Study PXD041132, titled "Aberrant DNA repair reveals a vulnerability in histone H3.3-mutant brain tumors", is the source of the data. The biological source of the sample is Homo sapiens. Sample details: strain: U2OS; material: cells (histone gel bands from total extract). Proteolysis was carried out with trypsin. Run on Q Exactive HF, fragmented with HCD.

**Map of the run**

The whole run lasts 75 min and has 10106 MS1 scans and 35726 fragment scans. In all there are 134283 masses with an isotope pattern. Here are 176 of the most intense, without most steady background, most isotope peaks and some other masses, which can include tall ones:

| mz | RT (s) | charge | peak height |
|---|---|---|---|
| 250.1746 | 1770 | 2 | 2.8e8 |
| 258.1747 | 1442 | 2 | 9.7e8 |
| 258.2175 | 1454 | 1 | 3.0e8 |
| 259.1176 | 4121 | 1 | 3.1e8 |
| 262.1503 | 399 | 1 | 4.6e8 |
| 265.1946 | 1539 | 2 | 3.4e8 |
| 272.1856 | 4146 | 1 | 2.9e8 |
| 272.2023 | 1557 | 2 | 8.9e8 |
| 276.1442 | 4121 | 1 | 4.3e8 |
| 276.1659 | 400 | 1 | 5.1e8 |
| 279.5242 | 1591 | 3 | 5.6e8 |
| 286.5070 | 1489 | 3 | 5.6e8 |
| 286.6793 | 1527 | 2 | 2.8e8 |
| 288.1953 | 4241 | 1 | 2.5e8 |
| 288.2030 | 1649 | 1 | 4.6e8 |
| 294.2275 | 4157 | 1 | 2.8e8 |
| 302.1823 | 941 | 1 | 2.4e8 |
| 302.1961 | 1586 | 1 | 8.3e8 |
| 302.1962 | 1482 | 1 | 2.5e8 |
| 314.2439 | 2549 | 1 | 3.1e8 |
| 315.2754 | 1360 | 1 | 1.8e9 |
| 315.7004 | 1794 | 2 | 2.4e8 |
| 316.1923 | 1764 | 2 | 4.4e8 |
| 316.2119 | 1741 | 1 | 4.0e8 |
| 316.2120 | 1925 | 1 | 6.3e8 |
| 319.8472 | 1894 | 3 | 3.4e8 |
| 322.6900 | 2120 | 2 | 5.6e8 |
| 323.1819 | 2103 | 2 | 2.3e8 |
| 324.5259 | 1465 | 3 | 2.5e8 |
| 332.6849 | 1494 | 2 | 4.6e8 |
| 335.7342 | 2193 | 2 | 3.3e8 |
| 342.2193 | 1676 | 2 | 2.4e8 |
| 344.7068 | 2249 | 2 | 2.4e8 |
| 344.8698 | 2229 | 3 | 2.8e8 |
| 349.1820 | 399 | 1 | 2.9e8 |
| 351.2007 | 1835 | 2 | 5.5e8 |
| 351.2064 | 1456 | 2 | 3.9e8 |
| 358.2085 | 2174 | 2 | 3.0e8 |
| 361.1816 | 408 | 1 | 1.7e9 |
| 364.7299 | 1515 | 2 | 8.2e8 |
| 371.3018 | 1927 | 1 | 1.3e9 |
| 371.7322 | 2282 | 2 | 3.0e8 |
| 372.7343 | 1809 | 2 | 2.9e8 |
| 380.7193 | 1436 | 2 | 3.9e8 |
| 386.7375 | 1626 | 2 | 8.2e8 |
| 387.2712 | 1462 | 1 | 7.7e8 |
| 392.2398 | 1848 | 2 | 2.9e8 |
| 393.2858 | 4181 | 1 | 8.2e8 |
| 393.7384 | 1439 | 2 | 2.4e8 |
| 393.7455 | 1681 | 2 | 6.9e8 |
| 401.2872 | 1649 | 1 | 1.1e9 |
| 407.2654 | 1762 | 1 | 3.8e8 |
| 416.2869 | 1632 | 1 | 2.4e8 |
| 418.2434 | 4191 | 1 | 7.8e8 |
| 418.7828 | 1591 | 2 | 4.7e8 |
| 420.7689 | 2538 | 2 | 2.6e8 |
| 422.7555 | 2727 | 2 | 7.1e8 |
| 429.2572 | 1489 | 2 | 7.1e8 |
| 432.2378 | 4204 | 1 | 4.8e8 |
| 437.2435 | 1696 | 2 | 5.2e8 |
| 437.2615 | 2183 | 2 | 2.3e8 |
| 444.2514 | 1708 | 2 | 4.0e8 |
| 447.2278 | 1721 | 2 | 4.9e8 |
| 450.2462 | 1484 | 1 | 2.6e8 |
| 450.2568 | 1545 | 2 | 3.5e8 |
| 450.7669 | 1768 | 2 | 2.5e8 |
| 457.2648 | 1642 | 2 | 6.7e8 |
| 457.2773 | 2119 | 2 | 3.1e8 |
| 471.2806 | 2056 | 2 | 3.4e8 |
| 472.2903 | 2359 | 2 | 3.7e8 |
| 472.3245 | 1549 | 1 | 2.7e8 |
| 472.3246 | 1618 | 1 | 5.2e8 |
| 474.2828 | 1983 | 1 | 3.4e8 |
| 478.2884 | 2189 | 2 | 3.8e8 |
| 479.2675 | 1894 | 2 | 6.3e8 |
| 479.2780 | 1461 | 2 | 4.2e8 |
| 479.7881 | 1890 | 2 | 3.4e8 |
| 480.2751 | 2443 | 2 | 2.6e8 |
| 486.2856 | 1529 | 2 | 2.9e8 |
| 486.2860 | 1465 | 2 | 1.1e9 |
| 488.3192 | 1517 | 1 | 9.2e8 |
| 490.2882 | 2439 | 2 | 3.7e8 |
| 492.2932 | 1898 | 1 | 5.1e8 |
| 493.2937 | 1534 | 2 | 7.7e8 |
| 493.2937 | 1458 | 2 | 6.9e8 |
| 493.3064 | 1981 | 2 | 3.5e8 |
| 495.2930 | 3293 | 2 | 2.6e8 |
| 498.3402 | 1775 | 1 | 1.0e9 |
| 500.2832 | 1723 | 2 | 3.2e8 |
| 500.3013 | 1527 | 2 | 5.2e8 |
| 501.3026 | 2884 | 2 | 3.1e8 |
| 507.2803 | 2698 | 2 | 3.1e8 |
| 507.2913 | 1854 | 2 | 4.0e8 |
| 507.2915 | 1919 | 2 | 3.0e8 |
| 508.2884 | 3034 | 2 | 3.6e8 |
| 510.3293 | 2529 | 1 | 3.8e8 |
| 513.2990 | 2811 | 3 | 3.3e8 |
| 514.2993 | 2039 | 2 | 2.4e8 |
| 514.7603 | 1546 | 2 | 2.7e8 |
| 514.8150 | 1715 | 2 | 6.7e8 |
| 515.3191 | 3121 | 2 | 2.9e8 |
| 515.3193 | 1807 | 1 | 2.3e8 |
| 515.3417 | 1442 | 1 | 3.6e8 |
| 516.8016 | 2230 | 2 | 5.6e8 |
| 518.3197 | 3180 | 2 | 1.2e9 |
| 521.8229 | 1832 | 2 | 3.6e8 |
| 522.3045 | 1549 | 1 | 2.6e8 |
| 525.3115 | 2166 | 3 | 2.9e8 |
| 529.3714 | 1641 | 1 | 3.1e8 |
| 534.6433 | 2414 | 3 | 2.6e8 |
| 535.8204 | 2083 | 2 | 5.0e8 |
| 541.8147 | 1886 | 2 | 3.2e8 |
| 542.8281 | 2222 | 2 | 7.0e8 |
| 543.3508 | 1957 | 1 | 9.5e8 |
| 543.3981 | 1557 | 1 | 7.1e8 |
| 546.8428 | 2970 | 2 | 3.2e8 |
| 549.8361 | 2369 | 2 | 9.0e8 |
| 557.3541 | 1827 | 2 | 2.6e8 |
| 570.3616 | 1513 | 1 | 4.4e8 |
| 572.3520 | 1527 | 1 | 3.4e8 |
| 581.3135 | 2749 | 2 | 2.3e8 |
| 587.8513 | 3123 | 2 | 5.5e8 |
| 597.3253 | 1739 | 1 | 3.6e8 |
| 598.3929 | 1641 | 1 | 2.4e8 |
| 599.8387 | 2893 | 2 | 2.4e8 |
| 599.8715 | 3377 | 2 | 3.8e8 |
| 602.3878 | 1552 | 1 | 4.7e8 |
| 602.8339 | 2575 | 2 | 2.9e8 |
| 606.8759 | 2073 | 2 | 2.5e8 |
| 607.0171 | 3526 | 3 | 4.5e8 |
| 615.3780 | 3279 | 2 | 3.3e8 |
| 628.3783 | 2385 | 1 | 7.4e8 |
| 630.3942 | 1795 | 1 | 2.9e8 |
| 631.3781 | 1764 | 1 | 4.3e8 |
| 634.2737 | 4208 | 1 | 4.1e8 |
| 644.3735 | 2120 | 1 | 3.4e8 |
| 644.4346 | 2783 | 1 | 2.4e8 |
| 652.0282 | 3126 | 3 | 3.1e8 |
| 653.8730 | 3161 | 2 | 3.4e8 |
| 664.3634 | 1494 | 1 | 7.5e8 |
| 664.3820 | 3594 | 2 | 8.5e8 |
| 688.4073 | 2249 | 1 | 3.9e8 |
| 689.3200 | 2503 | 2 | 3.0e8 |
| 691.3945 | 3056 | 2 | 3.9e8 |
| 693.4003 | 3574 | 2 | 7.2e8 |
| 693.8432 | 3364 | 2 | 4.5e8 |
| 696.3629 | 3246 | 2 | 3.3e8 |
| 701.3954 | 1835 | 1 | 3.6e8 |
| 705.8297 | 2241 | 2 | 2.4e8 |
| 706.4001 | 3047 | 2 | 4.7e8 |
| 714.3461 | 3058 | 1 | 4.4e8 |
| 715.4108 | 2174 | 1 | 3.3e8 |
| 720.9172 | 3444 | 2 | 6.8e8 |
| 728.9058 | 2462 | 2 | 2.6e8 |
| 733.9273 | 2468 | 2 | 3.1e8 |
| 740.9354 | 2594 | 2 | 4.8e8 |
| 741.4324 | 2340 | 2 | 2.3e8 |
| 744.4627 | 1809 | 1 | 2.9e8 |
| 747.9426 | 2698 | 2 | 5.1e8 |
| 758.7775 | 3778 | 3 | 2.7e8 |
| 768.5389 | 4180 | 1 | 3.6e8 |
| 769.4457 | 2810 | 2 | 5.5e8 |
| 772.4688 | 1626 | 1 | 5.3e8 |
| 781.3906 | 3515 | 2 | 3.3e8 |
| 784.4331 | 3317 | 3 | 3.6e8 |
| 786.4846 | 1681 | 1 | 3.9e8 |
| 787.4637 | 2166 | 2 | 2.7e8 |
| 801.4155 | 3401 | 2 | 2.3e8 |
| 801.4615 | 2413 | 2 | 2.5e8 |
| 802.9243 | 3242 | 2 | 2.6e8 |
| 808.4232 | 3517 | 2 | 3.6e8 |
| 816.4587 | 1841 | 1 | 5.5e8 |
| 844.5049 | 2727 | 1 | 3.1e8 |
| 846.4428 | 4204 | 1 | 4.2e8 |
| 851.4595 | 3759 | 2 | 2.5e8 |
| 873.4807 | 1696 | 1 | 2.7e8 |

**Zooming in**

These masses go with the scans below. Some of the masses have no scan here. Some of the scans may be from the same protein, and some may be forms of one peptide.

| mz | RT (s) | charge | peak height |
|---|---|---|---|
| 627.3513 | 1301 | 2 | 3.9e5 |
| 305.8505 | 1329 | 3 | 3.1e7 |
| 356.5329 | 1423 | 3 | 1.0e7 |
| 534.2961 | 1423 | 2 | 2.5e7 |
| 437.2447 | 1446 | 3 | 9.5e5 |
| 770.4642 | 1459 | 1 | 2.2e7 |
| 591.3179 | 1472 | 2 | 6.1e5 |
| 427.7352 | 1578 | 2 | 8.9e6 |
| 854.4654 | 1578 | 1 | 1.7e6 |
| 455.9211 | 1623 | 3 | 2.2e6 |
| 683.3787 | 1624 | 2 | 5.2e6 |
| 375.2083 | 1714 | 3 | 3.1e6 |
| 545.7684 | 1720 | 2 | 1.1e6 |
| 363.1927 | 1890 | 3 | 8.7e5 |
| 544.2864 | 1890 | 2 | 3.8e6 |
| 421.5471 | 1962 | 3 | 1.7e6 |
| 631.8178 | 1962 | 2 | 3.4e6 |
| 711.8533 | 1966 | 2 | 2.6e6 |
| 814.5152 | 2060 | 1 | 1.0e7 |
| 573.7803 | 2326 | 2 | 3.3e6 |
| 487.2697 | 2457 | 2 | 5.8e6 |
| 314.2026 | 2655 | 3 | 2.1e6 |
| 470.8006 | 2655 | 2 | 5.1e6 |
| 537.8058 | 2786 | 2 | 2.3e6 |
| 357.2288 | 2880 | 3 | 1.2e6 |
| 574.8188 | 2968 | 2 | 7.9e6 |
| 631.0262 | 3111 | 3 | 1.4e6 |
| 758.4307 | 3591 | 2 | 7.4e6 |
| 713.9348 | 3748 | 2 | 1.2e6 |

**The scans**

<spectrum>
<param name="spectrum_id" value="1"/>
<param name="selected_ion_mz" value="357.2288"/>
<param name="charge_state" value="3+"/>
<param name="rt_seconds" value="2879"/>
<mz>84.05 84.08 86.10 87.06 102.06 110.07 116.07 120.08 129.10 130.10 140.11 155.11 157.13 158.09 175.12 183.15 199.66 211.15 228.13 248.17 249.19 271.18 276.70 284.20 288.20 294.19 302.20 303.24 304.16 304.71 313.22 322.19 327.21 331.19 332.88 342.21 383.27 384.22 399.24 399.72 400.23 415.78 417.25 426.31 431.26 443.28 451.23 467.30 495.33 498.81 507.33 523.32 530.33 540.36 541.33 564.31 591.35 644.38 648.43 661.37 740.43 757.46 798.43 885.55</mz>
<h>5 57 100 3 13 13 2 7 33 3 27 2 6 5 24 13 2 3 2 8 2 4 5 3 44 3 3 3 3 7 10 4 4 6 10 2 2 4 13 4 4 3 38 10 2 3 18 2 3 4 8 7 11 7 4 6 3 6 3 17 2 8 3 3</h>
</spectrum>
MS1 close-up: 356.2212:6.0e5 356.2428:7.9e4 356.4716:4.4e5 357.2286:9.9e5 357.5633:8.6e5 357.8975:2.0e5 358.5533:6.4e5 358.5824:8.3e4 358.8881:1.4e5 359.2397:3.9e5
Peaks accounted for: 86.10 immonium L/I | 84.08 immonium K-NH3 | 288.20 y2 | 417.25 y3 | 175.12 y1 | 399.24 y3-H2O | 102.06 immonium E | 530.33 y4 | 313.22 b2 | 426.31 b3 | 757.46 y6 | 540.36 b4 | 523.32 b4-NH3 | 644.38 y5 | 157.13 a1 | 158.09 y1-NH3 | 84.05 immonium E-H2O | 400.23 y3-NH3 | 271.18 y2-NH3 | 443.28 y7²⁺ | 87.06 immonium N | 885.55 y7 | 740.43 y6-NH3 | 228.13 int. IN
Match: K(prop)KINLELR, probability 0.45 or KK(prop)INLELR, probability 0.40 or something unlisted, probability 0.15

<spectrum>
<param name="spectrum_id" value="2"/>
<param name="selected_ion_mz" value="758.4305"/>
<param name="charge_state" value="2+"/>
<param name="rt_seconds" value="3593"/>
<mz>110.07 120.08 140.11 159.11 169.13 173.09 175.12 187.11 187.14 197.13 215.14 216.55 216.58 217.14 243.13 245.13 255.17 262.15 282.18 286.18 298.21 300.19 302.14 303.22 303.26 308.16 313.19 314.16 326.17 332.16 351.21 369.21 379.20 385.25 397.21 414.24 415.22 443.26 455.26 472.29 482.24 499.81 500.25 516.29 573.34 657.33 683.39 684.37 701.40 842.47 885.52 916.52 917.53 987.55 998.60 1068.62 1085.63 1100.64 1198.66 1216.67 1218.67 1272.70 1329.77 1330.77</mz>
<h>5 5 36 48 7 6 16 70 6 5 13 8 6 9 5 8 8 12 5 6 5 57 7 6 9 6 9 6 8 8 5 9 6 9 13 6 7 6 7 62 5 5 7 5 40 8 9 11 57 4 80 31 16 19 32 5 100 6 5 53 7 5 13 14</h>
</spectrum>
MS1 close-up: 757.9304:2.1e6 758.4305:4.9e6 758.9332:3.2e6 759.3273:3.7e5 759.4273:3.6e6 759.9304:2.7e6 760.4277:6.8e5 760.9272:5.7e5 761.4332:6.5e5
Peaks accounted for: 1085.63 y9 | 885.52 y7 | 187.11 b2 | 472.29 y4 | 300.19 b3 | 701.40 y6 | 1216.67 y10 | 159.11 a2 | 573.34 y5 | 998.60 y8 | 175.12 y1 | 1330.77 y11 13C | 1329.77 y11 | 262.15 y2 | 684.37 y6-NH3 | 683.39 y6-H2O | 217.14 int. LM-CO | 385.25 int. SLK(prop) | 313.19 int. K(prop)Q | 332.16 int. LMS | 245.13 int. LM | 455.26 y4-NH3 | 500.25 b5-H2O | 414.24 int. K(prop)QT | 443.26 y7²⁺ | 314.16 int. LMS-H2O | 282.18 b3-H2O | 516.29 int. MSLK(prop) | 1068.62 y9-NH3 | 499.81 y8²⁺ | 298.21 int. LK(prop) | 351.21 y6²⁺ | 1198.66 y10-H2O
Match: SVLMSLK(prop)QTPLSR, probability 0.90

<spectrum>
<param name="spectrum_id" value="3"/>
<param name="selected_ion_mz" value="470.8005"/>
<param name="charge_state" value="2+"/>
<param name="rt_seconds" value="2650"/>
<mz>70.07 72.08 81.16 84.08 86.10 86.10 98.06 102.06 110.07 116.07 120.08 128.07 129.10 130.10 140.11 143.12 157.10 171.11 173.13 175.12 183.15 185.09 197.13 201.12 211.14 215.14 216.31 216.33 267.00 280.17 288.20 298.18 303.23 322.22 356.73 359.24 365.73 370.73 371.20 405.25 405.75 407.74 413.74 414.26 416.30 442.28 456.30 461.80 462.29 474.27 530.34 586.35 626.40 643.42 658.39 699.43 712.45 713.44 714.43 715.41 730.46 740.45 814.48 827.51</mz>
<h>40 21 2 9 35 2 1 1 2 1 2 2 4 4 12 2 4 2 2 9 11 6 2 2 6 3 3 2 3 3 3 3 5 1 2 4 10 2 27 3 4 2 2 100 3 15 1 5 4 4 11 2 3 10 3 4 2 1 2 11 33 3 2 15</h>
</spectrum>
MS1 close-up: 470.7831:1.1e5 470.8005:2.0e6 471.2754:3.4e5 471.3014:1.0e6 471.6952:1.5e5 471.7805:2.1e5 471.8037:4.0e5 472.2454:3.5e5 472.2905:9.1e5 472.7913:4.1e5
Peaks accounted for: 414.26 y7²⁺ | 70.07 immonium P | 86.10 immonium L/I | 730.46 y6 | 827.51 y7 | 530.34 y4 | 183.15 a2 | 643.42 y5 | 365.73 y6²⁺ | 175.12 y1 | 84.08 immonium K-NH3 | 185.09 int. PS | 211.14 b2 | 461.80 precursor-H2O²⁺ | 157.10 int. PS-CO | 462.29 precursor-NH3²⁺ | 405.75 y7-NH3²⁺ | 405.25 y7-H2O²⁺ | 298.18 b3 | 626.40 y5-NH3 | 280.17 b3-H2O | 416.30 y3 | 288.20 y2 | 173.13 int. SL-CO | 356.73 y6-H2O²⁺ | 201.12 int. SL | 712.45 y6-H2O | 322.22 y5²⁺
Match: LPSLNKLR, probability 0.99

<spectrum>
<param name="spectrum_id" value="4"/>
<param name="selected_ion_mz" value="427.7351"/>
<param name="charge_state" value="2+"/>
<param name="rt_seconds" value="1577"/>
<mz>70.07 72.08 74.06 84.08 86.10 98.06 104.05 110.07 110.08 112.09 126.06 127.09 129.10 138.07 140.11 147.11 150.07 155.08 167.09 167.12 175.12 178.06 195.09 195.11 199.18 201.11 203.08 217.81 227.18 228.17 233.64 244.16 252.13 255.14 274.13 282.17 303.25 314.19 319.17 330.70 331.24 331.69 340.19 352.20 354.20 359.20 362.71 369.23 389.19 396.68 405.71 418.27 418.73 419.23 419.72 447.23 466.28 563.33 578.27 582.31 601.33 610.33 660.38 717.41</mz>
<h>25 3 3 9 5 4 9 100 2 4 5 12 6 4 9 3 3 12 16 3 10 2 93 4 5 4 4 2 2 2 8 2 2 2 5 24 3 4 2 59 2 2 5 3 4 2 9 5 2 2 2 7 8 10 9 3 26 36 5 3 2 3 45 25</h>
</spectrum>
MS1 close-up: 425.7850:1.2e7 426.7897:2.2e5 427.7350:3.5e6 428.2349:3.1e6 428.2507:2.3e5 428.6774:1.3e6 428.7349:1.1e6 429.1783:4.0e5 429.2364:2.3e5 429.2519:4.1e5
Peaks accounted for: 110.07 immonium H | 195.09 b2 | 330.70 y6²⁺ | 660.38 y6 | 563.33 y5 | 466.28 y4 | 717.41 y7 | 70.07 immonium P | 282.17 y5²⁺ | 167.09 a2 | 155.08 int. GP | 127.09 int. GP-CO | 175.12 y1 | 233.64 y4²⁺ | 274.13 b3-H2O | 369.23 y3 | 112.09 immonium R-NH3 | 352.20 y3-NH3 | 389.19 b4 | 359.20 y7²⁺ | 255.14 y2-NH3 | 252.13 int. GPP
Match: HGPPPPPR, probability 0.99

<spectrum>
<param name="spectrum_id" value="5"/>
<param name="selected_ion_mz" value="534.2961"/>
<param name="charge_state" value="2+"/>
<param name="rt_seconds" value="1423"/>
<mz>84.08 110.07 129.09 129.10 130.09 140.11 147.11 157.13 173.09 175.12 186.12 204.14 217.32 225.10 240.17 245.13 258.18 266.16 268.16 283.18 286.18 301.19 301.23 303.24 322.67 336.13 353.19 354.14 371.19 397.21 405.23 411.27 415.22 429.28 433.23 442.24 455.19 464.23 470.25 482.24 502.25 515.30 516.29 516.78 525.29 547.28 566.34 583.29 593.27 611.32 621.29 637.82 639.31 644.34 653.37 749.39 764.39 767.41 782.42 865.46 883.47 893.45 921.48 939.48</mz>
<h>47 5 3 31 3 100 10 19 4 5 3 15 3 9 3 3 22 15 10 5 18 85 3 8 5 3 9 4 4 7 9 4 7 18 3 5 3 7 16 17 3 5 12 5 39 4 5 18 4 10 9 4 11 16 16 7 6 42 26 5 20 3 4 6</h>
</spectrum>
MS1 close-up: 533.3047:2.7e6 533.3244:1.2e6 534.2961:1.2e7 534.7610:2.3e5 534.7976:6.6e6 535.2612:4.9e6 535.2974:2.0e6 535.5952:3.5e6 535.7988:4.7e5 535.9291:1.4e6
Peaks accounted for: 301.19 y3 | 84.08 immonium K-NH3 | 767.41 b6 | 525.29 precursor-H2O²⁺ | 129.10 y1-H2O | 782.42 y7 | 258.18 a2 | 883.47 y8 | 157.13 a1 | 286.18 b2 | 429.28 y4 | 482.24 int. ESHK | 653.37 y6 | 266.16 int. HK | 204.14 y2 | 639.31 b5 | 611.32 a5 | 147.11 y1 | 268.16 b2-H2O | 353.19 int. SHK | 621.29 b5-H2O | 225.10 int. SH | 397.21 b3-H2O | 415.22 b3 | 749.39 b6-H2O | 442.24 y8²⁺ | 283.18 y3-H2O | 566.34 y5 | 110.07 immonium H | 865.46 y8-H2O | 354.14 int. ESH | 921.48 b8 | 411.27 y4-H2O | 502.25 b4 | 186.12 y2-H2O | 130.09 y1-NH3 | 433.23 y8-H2O²⁺ | 336.13 int. ESH-H2O
Match: K(prop)TESHKPGK, probability 0.85 or (prop)-KTESHKPGK, probability 0.05

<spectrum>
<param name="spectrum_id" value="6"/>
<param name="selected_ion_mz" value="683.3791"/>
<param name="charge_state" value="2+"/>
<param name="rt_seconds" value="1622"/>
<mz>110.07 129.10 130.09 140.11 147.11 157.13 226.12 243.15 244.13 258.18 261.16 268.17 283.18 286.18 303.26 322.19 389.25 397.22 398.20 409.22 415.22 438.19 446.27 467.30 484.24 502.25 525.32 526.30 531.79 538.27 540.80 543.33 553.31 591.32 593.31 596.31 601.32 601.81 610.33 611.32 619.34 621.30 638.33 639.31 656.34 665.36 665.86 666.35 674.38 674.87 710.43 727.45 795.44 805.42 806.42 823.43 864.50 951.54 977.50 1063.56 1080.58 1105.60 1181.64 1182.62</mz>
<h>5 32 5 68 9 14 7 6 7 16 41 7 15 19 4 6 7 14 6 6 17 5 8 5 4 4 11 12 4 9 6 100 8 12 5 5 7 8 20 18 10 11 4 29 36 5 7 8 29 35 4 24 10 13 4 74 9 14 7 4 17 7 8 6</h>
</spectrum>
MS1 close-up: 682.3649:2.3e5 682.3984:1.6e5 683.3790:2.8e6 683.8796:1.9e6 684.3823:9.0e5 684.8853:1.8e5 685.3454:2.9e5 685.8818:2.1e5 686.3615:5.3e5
Relative to scan 5, the neutral mass is about 298.17 Da heavier. The peaks in common include scan 5's b2, b3, b4, b5 and y1. Shifted by that mass: that scan's y4 to 727.45 (y6 here), y5 to 864.50 (y7 here), y6 to 951.54 (y8 here), y7 to 1080.58 (y9 here), y8 to 1181.64 (y10 here).
Peaks accounted for: 543.33 y5 | 823.43 b6 | 261.16 y2 | 674.87 precursor-NH3²⁺ | 129.10 y1-H2O | 674.38 precursor-H2O²⁺ | 639.31 b5 | 727.45 y6 | 610.33 b10²⁺ | 286.18 b2 | 611.32 a5 | 415.22 b3 | 1080.58 y9 | 258.18 a2 | 283.18 int. PGK | 397.22 int. PGKN | 157.13 a1 | 951.54 y8 | 805.42 b6-H2O | 526.30 y5-NH3 | 591.32 y10²⁺ | 621.30 b5-H2O | 795.44 a6 | 147.11 y1 | 864.50 y7 | 538.27 int. ESHK(prop) | 1181.64 y10 | 601.81 b10-NH3²⁺ | 446.27 y4 | 553.31 b9²⁺ | 601.32 b10-H2O²⁺ | 268.17 b2-H2O | 244.13 y2-NH3 | 1105.60 b9 | 389.25 y3 | 409.22 int. SHK(prop) | 540.80 y9²⁺ | 322.19 int. HK(prop) | 243.15 y2-H2O | 110.07 immonium H | 130.09 y1-NH3 | 467.30 int. K(prop)PGK | 502.25 b4 | 710.43 y6-NH3 | 1063.56 y9-NH3 | 484.24 b4-H2O | 531.79 y9-H2O²⁺
Match: (prop)-KTESHK(prop)PGKNK, probability 0.85 or something unlisted, probability 0.15

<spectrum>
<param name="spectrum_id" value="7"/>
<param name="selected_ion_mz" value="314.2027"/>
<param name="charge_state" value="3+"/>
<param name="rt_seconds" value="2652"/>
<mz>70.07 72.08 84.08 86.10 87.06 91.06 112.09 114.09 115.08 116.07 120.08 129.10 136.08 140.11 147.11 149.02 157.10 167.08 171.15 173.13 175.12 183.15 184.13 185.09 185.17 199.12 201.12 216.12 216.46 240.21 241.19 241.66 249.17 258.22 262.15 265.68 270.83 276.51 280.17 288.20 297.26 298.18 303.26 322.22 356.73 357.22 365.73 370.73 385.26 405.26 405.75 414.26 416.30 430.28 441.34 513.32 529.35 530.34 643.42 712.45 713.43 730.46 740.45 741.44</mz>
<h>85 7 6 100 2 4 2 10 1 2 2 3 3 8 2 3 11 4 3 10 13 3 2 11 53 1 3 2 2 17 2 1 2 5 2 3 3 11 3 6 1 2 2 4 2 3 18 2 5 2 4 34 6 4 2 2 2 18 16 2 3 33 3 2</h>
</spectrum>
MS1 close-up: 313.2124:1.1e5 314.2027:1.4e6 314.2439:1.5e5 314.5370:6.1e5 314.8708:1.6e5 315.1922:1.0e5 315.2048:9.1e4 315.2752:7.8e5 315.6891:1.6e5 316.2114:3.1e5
Same neutral mass as scan 3, in a different charge state and at about the same time. Recurring here: scan 3's y2, y3, y4, y5, y5²⁺, y6, y6²⁺ and y7²⁺.
Peaks accounted for: 86.10 immonium L/I | 70.07 immonium P | 414.26 y7²⁺ | 730.46 y6 | 530.34 y4 | 365.73 y6²⁺ | 643.42 y5 | 175.12 y1 | 157.10 int. PS-CO | 276.51 y7³⁺ | 185.09 int. PS | 173.13 int. SL-CO | 288.20 y2 | 84.08 immonium K-NH3 | 416.30 y3 | 167.08 int. PS-H2O | 322.22 y5²⁺ | 405.75 y7-NH3²⁺ | 201.12 int. SL | 713.43 y6-NH3 | 183.15 a2 | 357.22 y6-NH3²⁺ | 280.17 b3-H2O | 265.68 y4²⁺ | 712.45 y6-H2O | 513.32 y4-NH3 | 405.26 y7-H2O²⁺ | 112.09 immonium R-NH3 | 298.18 b3 | 87.06 immonium N | 356.73 y6-H2O²⁺
Match: LPSLNKLR, probability 0.99

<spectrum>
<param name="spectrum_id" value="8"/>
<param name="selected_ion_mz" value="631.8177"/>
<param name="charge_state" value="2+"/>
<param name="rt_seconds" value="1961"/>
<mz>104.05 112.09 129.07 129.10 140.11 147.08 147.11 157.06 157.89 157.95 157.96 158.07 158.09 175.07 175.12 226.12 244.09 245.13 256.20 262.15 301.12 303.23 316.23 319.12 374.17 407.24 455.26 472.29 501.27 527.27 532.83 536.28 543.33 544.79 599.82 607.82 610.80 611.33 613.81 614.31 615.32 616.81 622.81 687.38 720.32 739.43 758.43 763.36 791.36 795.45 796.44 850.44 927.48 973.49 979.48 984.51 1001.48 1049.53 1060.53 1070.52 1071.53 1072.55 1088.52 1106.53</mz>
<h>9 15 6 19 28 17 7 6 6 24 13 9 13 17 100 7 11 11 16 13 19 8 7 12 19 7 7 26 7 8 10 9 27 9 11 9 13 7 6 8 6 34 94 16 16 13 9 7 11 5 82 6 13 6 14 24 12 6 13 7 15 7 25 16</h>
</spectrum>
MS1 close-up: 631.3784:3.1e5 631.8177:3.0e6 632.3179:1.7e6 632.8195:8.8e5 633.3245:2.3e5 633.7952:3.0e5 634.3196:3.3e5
Peaks accounted for: 175.12 y1 | 622.81 precursor-H2O²⁺ | 796.44 y8-NH3 | 543.33 y5 | 472.29 y4 | 1088.52 b12 | 984.51 y10-NH3 | 301.12 b4-H2O | 175.07 b2 | 147.08 a2 | 720.32 b8 | 1071.53 y11-NH3 | 112.09 immonium R-NH3 | 158.09 y1-NH3 | 262.15 y2 | 739.43 y7-NH3 | 1060.53 a12 | 927.48 y9-NH3 | 1001.48 b11 | 319.12 b4 | 245.13 y2-NH3 | 244.09 b3-H2O | 791.36 b9 | 104.05 immonium M | 536.28 y11-NH3²⁺ | 544.79 y11²⁺ | 455.26 y4-NH3 | 1070.52 b12-H2O | 501.27 y10²⁺ | 407.24 y8²⁺ | 157.06 b2-H2O | 973.49 a11 | 795.45 y8-H2O
Match: SSSGMGGRAPLSR, probability 0.99

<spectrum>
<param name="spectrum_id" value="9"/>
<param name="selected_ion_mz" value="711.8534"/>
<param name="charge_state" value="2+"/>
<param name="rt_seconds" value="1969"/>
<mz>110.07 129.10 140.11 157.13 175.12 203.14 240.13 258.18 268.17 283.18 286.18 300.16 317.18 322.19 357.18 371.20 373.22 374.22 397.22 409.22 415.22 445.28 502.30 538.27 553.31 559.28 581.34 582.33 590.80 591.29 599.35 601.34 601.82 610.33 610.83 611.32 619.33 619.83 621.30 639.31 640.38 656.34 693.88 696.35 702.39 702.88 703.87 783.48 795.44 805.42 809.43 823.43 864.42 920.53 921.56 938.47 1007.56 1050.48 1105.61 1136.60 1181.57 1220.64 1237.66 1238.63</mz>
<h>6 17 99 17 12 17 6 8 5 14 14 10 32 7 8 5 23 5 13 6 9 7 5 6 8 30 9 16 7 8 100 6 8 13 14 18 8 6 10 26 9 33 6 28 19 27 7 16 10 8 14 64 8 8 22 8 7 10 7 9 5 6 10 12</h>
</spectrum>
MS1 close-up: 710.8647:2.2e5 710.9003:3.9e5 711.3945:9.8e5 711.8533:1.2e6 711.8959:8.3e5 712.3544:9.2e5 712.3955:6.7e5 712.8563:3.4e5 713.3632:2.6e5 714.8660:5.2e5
Peaks accounted for: 559.28 y5 | 696.35 y6 | 373.22 y3 | 157.13 a1 | 809.43 y7 | 175.12 y1 | 864.42 b7 | 357.18 b3 | 938.47 y8 | 110.07 immonium H
Match: K(prop)GDQELHGEPTR, probability 0.65 or something unlisted, probability 0.35

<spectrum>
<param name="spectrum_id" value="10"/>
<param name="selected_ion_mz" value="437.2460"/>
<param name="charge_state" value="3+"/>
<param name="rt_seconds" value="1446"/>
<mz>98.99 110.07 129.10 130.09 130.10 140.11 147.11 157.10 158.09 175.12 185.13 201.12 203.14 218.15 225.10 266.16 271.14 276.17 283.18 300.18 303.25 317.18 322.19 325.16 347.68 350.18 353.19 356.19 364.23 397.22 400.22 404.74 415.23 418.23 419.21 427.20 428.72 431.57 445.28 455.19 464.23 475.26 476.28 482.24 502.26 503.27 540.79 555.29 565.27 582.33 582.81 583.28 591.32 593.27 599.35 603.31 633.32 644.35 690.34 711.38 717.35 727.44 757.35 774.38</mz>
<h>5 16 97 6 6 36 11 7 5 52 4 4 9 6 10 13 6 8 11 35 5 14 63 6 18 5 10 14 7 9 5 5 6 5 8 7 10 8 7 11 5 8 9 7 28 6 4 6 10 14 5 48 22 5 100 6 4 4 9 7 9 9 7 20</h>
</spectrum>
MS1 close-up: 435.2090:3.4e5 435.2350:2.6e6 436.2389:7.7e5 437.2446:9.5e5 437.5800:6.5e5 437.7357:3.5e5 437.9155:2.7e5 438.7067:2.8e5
Relative to scan 6, the neutral mass is about 56.03 Da lighter. Recurring here: that scan's y6, y9²⁺ and y10²⁺. Shifted by that mass: scan 6's b5 to 583.28.
Peaks accounted for: 599.35 y5 | 583.28 b5 | 300.18 y5²⁺ | 591.32 y10²⁺ | 347.68 b6-NH3²⁺ | 110.07 immonium H | 317.18 y2 | 356.19 b6²⁺ | 582.33 y5-NH3 | 283.18 int. KPG | 455.19 int. TESH | 565.27 b5-H2O | 353.19 int. SHK | 203.14 y1 | 476.28 y8²⁺ | 397.22 int. PGKN | 727.44 y6 | 431.57 precursor-NH3³⁺ | 482.24 int. ESHK | 445.28 y3 | 364.23 y6²⁺ | 711.38 b6 | 555.29 a5 | 582.81 y10-NH3²⁺ | 185.13 y1-H2O | 540.79 y9²⁺
Match: KTESHKPGKNK(prop), probability 0.65 or KTESHKPGK(prop)NK, probability 0.15 or something unlisted, probability 0.20

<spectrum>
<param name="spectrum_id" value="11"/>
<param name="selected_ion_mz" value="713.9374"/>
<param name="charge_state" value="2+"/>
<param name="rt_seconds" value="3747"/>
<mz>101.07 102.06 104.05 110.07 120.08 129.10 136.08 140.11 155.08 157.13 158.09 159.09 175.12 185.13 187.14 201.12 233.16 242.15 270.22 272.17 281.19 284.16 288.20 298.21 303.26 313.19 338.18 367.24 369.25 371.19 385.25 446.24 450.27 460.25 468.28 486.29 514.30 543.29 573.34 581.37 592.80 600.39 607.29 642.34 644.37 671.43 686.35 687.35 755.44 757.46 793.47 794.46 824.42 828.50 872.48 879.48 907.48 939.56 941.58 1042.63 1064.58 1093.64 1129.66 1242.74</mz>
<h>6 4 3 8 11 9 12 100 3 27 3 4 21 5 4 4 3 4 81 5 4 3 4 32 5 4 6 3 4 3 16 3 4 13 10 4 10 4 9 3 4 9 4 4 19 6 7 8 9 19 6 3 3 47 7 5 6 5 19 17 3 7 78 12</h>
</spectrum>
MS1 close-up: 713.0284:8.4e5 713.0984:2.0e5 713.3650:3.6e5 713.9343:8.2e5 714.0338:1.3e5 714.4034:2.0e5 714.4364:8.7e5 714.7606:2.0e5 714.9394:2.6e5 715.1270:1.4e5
Peaks accounted for: 270.22 a2 | 1129.66 y11 | 828.50 y8 | 298.21 b2 | 157.13 a1 | 175.12 y1 | 757.46 y7 | 941.58 y9 | 644.37 y6 | 1042.63 y10 | 385.25 b3 | 460.25 y4 | 1242.74 y12 | 468.28 b4-H2O | 573.34 y5 | 185.13 int. IA | 369.25 int. IALA | 486.29 b4 | 281.19 b2-NH3 | 201.12 int. LS | 102.06 immonium E | 242.15 int. ALG | 367.24 b3-H2O | 158.09 y1-NH3 | 581.37 b5-H2O
Match: K(prop)LSTIALALGVER, probability 0.85 or (prop)-KLSTIALALGVER, probability 0.05

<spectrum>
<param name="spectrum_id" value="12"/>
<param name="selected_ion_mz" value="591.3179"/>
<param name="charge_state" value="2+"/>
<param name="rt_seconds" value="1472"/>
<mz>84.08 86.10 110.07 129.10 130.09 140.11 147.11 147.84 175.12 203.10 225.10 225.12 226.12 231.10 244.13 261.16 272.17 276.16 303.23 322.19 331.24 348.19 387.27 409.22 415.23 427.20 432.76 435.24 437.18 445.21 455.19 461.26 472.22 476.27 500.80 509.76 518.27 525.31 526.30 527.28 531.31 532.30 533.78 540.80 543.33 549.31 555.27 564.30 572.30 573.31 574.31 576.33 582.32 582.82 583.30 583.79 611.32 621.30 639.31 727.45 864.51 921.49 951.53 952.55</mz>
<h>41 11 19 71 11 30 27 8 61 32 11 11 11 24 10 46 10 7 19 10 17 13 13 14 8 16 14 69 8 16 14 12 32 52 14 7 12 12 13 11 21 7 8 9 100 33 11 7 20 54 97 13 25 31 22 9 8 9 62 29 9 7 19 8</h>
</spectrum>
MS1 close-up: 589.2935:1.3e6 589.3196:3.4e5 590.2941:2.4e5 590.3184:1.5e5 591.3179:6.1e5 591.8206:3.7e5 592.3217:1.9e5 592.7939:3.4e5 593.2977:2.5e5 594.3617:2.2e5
Against scan 6, this peptide measures about 184.12 Da lighter. Recurring here: that scan's y1, y2, y5, y6, y7 and y9²⁺. Shifted by that mass, divided by the ion's charge: scan 6's b3 to 231.10 (b2 here), b5 to 455.19 (b4 here), b6 to 639.31 (b5 here), b9 to 921.49 (b8 here), b10²⁺ to 518.27 (b9²⁺ here).
Peaks accounted for: 543.33 y5 | 129.10 y1-H2O | 639.31 b5 | 476.27 y8²⁺ | 261.16 y2 | 84.08 immonium K-NH3 | 203.10 a2 | 582.82 precursor-H2O²⁺ 13C | 727.45 y6 | 147.11 y1 | 582.32 precursor-H2O²⁺ | 231.10 b2 | 110.07 immonium H | 427.20 a4 | 432.76 y7²⁺ | 409.22 int. SHK(prop) | 455.19 b4 | 526.30 y5-NH3 | 518.27 b9²⁺ | 130.09 y1-NH3 | 244.13 y2-NH3 | 540.80 y9²⁺ | 621.30 b5-H2O | 864.51 y7 | 611.32 a5 | 437.18 b4-H2O | 509.76 b9-NH3²⁺ | 921.49 b8
Match: TESHK(prop)PGKNK, probability 0.90

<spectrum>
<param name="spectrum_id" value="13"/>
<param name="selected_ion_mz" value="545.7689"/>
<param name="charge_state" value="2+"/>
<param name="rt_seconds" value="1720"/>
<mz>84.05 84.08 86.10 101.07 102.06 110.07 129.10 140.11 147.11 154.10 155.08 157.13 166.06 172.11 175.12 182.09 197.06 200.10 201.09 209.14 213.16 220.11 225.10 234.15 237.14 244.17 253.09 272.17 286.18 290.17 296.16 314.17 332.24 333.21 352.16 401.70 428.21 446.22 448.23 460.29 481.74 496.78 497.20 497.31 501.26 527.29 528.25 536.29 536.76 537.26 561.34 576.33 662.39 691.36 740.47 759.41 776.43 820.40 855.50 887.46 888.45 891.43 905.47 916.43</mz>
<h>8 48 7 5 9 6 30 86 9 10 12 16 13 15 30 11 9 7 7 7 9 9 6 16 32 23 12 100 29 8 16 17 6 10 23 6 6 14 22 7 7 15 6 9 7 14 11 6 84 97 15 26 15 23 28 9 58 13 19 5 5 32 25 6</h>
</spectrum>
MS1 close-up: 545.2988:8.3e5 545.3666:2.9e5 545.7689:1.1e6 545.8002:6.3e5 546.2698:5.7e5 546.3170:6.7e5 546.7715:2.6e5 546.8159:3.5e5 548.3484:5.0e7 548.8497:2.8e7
Peaks accounted for: 537.26 precursor-NH3²⁺ | 536.76 precursor-H2O²⁺ | 84.08 immonium K-NH3 | 891.43 y7 | 175.12 y1 | 576.33 y4 | 691.36 y5 | 448.23 y3 | 172.11 a2 | 446.22 y7²⁺ | 820.40 y6 | 182.09 b2-H2O | 102.06 immonium E | 84.05 immonium E-H2O | 200.10 b2 | 481.74 y8²⁺ | 401.70 y6-H2O²⁺ | 497.20 b5-H2O | 101.07 a1
Match: QAAEDKSWR, probability 0.99

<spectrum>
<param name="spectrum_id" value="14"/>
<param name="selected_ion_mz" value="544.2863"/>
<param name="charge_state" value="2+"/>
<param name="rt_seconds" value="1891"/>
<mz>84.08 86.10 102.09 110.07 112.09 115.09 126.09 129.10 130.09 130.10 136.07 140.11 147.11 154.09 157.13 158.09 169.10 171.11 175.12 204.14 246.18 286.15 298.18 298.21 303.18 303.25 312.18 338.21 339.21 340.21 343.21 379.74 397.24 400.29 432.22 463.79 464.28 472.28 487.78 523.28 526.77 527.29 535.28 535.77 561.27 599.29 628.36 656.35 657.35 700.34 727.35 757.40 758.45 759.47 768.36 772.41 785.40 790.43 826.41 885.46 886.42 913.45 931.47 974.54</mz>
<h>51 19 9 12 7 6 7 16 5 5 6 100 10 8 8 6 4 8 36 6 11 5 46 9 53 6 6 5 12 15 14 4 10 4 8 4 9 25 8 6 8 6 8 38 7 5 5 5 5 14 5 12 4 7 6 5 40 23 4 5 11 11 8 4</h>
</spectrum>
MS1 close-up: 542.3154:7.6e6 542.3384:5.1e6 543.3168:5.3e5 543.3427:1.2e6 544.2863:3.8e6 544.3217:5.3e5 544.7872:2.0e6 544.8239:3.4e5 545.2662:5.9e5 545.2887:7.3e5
Peaks accounted for: 303.18 y2 | 785.40 b5 | 535.77 precursor-NH3²⁺ | 175.12 y1 | 700.34 y5-NH3 | 343.21 a2 | 757.40 a5 | 886.42 y6-NH3 | 913.45 b6 | 157.13 a1 | 535.28 precursor-H2O²⁺ | 432.22 y3 | 112.09 immonium R-NH3 | 561.27 y4 | 158.09 y1-NH3 | 885.46 a6 | 656.35 b4 | 628.36 a4 | 286.15 y2-NH3
Match: K(prop)WREEQR, probability 0.90

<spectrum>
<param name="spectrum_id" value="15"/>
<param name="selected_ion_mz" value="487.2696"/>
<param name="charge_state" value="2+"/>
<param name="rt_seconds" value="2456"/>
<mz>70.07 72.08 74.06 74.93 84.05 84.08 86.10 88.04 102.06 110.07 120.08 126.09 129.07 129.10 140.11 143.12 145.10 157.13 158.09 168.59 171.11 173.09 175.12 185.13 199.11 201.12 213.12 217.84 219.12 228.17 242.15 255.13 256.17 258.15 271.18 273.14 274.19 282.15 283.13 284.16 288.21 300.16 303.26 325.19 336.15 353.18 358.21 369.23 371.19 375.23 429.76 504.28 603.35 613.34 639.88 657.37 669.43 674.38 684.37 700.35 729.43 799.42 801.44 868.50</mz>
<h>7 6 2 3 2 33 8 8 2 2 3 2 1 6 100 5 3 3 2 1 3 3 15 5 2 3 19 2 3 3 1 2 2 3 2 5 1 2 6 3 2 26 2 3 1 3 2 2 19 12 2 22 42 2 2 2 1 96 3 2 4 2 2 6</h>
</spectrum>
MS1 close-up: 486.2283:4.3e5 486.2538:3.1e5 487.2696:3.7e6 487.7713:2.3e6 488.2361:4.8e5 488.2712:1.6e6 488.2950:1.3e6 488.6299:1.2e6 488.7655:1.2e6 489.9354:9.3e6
Peaks accounted for: 674.38 y6 | 603.35 y5 | 300.16 b2 | 504.28 y4 | 371.19 b3 | 175.12 y1 | 375.23 y3 | 88.04 a1 | 86.10 immonium L/I | 283.13 b2-NH3 | 72.08 immonium V | 143.12 int. AV-CO | 171.11 int. AV | 353.18 b3-H2O | 228.17 int. K(prop)A-CO | 201.12 int. SL | 358.21 y3-NH3 | 158.09 y1-NH3 | 429.76 y7²⁺ | 102.06 immonium E | 282.15 b2-H2O | 84.05 immonium E-H2O | 256.17 int. K(prop)A | 288.21 y2 | 799.42 b7 | 271.18 y2-NH3
Match: DK(prop)AVESLR, probability 0.90

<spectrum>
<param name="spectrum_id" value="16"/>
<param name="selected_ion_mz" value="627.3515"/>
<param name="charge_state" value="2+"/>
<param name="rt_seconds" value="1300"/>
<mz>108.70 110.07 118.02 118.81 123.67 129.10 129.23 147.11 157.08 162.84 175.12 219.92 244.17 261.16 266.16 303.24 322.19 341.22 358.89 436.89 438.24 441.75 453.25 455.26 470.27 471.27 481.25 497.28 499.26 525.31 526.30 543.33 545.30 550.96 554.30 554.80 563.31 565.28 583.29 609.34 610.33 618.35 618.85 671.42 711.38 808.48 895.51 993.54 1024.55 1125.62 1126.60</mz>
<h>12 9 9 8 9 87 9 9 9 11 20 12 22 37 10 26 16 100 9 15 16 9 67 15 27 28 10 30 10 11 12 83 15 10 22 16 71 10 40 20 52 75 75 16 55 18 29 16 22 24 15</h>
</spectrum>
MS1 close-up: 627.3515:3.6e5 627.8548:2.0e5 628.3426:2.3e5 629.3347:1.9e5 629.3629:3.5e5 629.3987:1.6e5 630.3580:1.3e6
Against scan 6, this peptide measures about 112.06 Da lighter. Shared peaks include that scan's y1, y2 and y5. Moved by the same mass, divided by the ion's charge: that scan's b6 to 711.38, b9 to 993.54, b9²⁺ to 497.28, b10²⁺ to 554.30.
Peaks accounted for: 129.10 y1-H2O | 543.33 y5 | 618.85 precursor-NH3²⁺ | 618.35 precursor-H2O²⁺ | 563.31 y10²⁺ | 711.38 b6 | 583.29 b5 | 261.16 y2 | 497.28 b9²⁺ | 895.51 y8 | 1125.62 y10 | 554.30 b10²⁺ | 1024.55 y9 | 808.48 y7 | 554.80 y10-NH3²⁺ | 671.42 y6 | 993.54 b9 | 545.30 b10-H2O²⁺ | 526.30 y5-NH3 | 565.28 b5-H2O | 266.16 int. HK | 147.11 y1 | 110.07 immonium H
Match: KTESHKPGKNK, probability 0.99

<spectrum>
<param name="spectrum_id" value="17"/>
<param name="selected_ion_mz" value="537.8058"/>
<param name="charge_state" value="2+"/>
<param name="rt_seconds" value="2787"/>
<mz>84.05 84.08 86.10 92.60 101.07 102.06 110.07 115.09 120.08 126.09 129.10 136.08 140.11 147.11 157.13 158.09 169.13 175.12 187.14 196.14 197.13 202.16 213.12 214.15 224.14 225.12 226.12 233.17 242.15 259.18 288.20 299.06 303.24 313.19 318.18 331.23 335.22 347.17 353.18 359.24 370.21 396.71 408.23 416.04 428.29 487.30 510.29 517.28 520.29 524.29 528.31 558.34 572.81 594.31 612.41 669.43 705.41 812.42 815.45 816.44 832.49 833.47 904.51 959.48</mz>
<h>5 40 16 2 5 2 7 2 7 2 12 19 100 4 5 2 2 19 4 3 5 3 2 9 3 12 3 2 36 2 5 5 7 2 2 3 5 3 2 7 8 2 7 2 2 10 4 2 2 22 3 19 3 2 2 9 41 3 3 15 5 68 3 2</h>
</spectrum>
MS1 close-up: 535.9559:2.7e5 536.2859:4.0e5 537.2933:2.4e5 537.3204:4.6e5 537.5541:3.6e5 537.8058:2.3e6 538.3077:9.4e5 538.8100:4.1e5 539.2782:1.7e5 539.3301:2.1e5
Peaks accounted for: 833.47 y7 | 705.41 y6 | 242.15 b2 | 558.34 y5 | 175.12 y1 | 86.10 immonium L/I | 816.44 y7-NH3 | 225.12 b2-NH3 | 487.30 y4 | 214.15 a2 | 370.21 b3 | 359.24 y3 | 120.08 immonium F | 101.07 immonium Q | 84.05 immonium Q-NH3 | 288.20 y2 | 224.14 b2-H2O | 347.17 int. QFA | 313.19 int. K(prop)Q | 517.28 b4 | 158.09 y1-NH3 | 353.18 b3-NH3
Match: GK(prop)QFAQALR, probability 0.90

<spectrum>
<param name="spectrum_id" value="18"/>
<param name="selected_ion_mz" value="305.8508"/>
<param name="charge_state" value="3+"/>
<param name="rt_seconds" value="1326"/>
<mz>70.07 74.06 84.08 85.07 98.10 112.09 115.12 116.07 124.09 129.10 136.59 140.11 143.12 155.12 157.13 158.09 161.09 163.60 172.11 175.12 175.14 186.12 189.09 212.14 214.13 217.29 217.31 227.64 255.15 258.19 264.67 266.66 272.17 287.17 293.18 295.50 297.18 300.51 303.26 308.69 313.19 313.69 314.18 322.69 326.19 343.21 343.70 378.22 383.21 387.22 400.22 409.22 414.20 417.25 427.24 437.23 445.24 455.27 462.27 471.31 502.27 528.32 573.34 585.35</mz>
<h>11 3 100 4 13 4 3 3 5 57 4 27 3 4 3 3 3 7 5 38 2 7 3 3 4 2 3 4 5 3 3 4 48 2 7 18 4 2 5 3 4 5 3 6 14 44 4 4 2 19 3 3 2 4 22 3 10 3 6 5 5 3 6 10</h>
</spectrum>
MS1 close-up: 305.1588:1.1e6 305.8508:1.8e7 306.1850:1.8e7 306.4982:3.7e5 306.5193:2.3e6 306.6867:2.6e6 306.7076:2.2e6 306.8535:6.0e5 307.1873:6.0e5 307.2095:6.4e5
Peaks accounted for: 84.08 immonium K-NH3 | 129.10 y1-H2O | 343.21 b3 | 70.07 immonium P | 585.35 b6 | 293.18 b6²⁺ | 573.34 y6 | 172.11 b3²⁺ | 313.19 y3-H2O | 112.09 immonium R-NH3 | 400.22 b4 | 528.32 b5 | 264.67 b5²⁺ | 74.06 y1²⁺ | 287.17 y6²⁺
Match: VSRGKGSPK, probability 0.80 or something unlisted, probability 0.20

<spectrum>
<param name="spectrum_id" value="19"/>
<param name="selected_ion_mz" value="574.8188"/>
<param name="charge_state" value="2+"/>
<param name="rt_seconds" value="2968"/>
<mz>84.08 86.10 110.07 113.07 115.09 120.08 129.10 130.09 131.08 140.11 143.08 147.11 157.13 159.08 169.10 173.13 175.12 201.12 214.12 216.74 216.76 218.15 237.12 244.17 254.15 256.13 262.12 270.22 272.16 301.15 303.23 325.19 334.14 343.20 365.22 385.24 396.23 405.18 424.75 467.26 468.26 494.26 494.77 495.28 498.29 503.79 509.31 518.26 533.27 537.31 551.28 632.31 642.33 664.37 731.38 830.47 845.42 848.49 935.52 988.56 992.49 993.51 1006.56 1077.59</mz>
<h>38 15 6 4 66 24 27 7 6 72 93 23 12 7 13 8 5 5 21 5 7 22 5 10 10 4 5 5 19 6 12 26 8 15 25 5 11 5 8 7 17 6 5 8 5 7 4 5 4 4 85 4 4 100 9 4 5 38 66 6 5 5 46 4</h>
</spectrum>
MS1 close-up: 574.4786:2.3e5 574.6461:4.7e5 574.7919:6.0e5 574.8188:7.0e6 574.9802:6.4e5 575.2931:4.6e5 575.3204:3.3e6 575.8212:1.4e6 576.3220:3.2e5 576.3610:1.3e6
Peaks accounted for: 664.37 y6 | 143.08 b2 | 551.28 y5 | 115.09 a2 | 935.52 y8 | 1006.56 y9 | 848.49 y7 | 84.08 immonium K-NH3 | 129.10 y1-H2O | 325.19 int. ASK(prop)-H2O | 365.22 y3 | 120.08 immonium F | 147.11 y1 | 218.15 y2 | 214.12 b3 | 272.16 int. SK(prop) | 468.26 y8²⁺ | 86.10 immonium L/I | 343.20 int. ASK(prop) | 254.15 int. SK(prop)-H2O | 244.17 int. SK(prop)-CO | 334.14 int. GEF | 424.75 y7²⁺ | 159.08 int. AS | 467.26 b5-H2O | 130.09 y1-NH3 | 131.08 int. AS-CO | 301.15 b4 | 494.26 y4 | 494.77 y9-H2O²⁺ | 405.18 int. GEFA | 201.12 y2-NH3 | 385.24 int. SK(prop)L | 1077.59 y10 | 533.27 y5-H2O
Match: AAASK(prop)LGEFAK, probability 0.90

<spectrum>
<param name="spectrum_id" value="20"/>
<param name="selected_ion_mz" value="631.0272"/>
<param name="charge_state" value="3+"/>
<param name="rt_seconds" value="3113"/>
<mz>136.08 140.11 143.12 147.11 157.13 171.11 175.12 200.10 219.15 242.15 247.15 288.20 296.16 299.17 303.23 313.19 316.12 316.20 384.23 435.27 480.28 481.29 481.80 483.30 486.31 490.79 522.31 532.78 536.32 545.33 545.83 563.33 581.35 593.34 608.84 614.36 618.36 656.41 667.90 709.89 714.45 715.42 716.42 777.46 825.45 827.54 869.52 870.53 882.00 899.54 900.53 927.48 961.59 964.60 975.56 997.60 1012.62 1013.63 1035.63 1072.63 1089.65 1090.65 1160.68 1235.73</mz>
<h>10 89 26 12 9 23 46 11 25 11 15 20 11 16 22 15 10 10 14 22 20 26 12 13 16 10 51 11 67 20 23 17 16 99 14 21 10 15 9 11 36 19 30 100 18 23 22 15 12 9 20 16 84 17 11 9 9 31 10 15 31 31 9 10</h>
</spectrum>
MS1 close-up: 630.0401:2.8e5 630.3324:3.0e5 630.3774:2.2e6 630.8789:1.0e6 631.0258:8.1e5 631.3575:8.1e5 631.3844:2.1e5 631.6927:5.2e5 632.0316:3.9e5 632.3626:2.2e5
Peaks accounted for: 714.45 y6 | 827.54 y7 | 825.45 y15²⁺ | 964.60 y8 | 927.48 b9 | 147.11 y1 | 882.00 y16²⁺ | 709.89 b13²⁺ | 532.78 b10²⁺ | 1035.63 y9 | 1235.73 y11 | 618.36 y11²⁺ | 667.90 y12²⁺
Match: KLDEAVAEAHLGK(prop)LNVK, probability 0.40 or something unlisted, probability 0.60

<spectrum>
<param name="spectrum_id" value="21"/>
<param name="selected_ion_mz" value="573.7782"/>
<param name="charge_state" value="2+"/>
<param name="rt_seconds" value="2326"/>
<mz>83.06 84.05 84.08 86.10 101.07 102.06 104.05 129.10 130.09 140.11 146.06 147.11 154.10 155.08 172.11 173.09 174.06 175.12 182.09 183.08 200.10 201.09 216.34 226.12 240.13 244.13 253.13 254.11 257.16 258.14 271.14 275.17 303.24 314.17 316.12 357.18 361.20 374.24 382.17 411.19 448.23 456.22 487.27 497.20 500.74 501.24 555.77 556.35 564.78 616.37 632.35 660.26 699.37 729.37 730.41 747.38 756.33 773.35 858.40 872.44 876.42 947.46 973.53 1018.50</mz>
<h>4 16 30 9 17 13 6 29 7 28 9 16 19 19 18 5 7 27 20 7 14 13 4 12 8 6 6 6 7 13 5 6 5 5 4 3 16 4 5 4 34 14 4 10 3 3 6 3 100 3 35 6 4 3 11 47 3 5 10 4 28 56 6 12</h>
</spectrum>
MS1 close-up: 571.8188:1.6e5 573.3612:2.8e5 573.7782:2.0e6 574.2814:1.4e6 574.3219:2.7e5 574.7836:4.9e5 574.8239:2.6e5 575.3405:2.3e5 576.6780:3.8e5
Compared with scan 13, this peptide measures about 56.02 Da heavier. The peaks in common include that scan's b2, y1 and y3. Moved by the same mass: scan 13's y4 to 632.35, y5 to 747.38, y6 to 876.42, y7 to 947.46.
Peaks accounted for: 564.78 precursor-H2O²⁺ | 947.46 y7 | 747.38 y5 | 632.35 y4 | 448.23 y3 | 876.42 y6 | 175.12 y1 | 182.09 b2-H2O | 172.11 a2 | 101.07 a1 | 84.05 immonium E-H2O | 361.20 y2 | 200.10 b2 | 102.06 immonium E | 201.09 int. AE | 1018.50 y8 | 497.20 b5-H2O | 183.08 b2-NH3 | 253.13 b3-H2O | 254.11 b3-NH3 | 173.09 int. AE-CO | 382.17 b4-H2O | 271.14 b3 | 316.12 int. AED | 501.24 y8-H2O²⁺ 13C | 500.74 y8-H2O²⁺ | 729.37 y5-H2O
Match: QAAEDK(prop)SWR, probability 0.90

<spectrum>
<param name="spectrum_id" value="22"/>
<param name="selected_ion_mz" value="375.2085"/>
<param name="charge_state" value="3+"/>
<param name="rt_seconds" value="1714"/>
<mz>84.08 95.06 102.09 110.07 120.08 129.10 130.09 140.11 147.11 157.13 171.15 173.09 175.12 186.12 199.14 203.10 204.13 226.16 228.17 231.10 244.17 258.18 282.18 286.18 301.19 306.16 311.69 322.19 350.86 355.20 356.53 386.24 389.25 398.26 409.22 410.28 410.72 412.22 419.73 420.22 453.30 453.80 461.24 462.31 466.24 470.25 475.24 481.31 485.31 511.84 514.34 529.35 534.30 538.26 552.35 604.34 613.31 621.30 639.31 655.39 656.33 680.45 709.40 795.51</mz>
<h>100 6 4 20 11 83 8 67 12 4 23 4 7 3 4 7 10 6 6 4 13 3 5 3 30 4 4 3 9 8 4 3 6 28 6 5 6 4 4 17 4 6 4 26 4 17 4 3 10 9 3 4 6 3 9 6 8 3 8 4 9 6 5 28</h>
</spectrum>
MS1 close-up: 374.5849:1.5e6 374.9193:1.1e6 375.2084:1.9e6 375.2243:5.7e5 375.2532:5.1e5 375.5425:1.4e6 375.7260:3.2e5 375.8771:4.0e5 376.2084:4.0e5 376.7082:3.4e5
Relative to scan 5, this peptide measures about 56.03 Da heavier. The peaks in common include scan 5's b2, b5, y1, y2 and y3. Moved by the same mass, divided by the ion's charge: scan 5's y4 to 485.31, y6 to 709.40, y8²⁺ to 470.25.
Peaks accounted for: 84.08 immonium K-NH3 | 129.10 y1-H2O | 301.19 y3 | 110.07 immonium H | 470.25 y8²⁺ | 147.11 y1 | 485.31 y4 | 204.13 y2 | 130.09 y1-NH3 | 355.20 y6²⁺ | 639.31 b5 | 410.72 y7-H2O²⁺ | 409.22 int. SHK(prop) | 709.40 y6 | 461.24 y8-H2O²⁺ | 412.22 b6²⁺ | 157.13 a1 | 311.69 y5²⁺ | 419.73 y7²⁺ | 538.26 int. ESHK(prop) | 258.18 a2 | 286.18 b2 | 186.12 y2-H2O | 621.30 b5-H2O
Match: K(prop)TESHK(prop)PGK, probability 0.80 or (prop)-KTESHK(prop)PGK, probability 0.05

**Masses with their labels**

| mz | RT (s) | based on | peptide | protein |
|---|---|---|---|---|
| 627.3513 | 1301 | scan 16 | KTESHKPGKNK | H2AC21 |
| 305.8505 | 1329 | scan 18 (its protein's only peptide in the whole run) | VSRGKGSPK (uncertain) | LPIN3, if the peptide is right (rests on one peptide) |
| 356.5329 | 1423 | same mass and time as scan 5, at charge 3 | K(prop)TESHKPGK (site uncertain) | H2AC21 |
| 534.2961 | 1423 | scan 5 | K(prop)TESHKPGK (site uncertain) | H2AC21 |
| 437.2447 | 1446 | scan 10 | KTESHKPGKNK(prop) (uncertain) | H2AC21, if the peptide is right |
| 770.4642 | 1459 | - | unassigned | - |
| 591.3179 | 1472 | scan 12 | TESHK(prop)PGKNK | H2AC21 |
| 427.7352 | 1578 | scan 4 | HGPPPPPR | RBMXL1 |
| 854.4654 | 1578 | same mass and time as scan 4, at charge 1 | HGPPPPPR | RBMXL1 |
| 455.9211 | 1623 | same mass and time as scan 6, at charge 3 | (prop)-KTESHK(prop)PGKNK | H2AC21 |
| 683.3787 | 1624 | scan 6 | (prop)-KTESHK(prop)PGKNK | H2AC21 |
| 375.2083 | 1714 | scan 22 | K(prop)TESHK(prop)PGK (site uncertain) | H2AC21 |
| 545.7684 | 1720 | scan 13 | QAAEDKSWR | PPP2R1A (or a close relative) |
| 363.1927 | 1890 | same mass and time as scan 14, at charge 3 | K(prop)WREEQR | CLTB (or a close relative) |
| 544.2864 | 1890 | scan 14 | K(prop)WREEQR | CLTB (or a close relative) |
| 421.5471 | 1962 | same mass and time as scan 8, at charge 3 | SSSGMGGRAPLSR | RBMXL1 |
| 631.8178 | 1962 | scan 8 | SSSGMGGRAPLSR | RBMXL1 |
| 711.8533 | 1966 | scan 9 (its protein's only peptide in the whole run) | K(prop)GDQELHGEPTR (uncertain) | CADM3, if the peptide is right (rests on one peptide) |
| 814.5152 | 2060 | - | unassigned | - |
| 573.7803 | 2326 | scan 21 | QAAEDK(prop)SWR | PPP2R1A (or a close relative) |
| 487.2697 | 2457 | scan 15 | DK(prop)AVESLR | PPP2R1A (or a close relative) |
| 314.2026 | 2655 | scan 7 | LPSLNKLR | ANP32E |
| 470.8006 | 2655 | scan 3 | LPSLNKLR | ANP32E |
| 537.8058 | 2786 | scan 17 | GK(prop)QFAQALR | PFKFB2 |
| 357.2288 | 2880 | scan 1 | K(prop)KINLELR (site uncertain) | ANP32E |
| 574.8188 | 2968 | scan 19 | AAASK(prop)LGEFAK | PPP2R1A (or a close relative) |
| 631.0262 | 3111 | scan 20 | KLDEAVAEAHLGK(prop)LNVK (only a guess) | AHCY, if the peptide is right |
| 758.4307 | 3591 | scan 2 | SVLMSLK(prop)QTPLSR | CLTB |
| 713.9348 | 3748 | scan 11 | K(prop)LSTIALALGVER (site uncertain) | PPP2R1A (or a close relative) |

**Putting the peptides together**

- Scans 1, 3 and 7: 2 peptides of Acidic leucine-rich nuclear phosphoprotein 32 family member E (ANP32E, Q9BTT0). These scans cover residues 5-12 and 60-67 of its 268 residues.
- Scans 2 and 14: 2 peptides of Clathrin light chain B (CLTB, P09497). These scans cover residues 105-111 and 217-229 of its 229 residues. 1 of the peptides could also come from a close relative.
- Scans 4 and 8: 2 peptides of RNA binding motif protein, X-linked-like-1 (RBMXL1, Q96E39). These scans cover residues 94-101 and 173-185 of its 390 residues.
- Scans 5, 6, 12, 16 and 22: 3 peptides of Histone H2A type 2-B (H2AC21, Q8IUE6). These scans cover residues 120-130 of its 130 residues. Scan 10 may belong here too.
- Scans 11, 13, 15, 19 and 21: 4 peptides of Serine/threonine-protein phosphatase 2A 65 kDa regulatory subunit A alpha isoform (PPP2R1A, P30153). These scans cover residues 34-46, 106-113, 184-194 and 250-258 of its 589 residues. Each could also come from a close relative.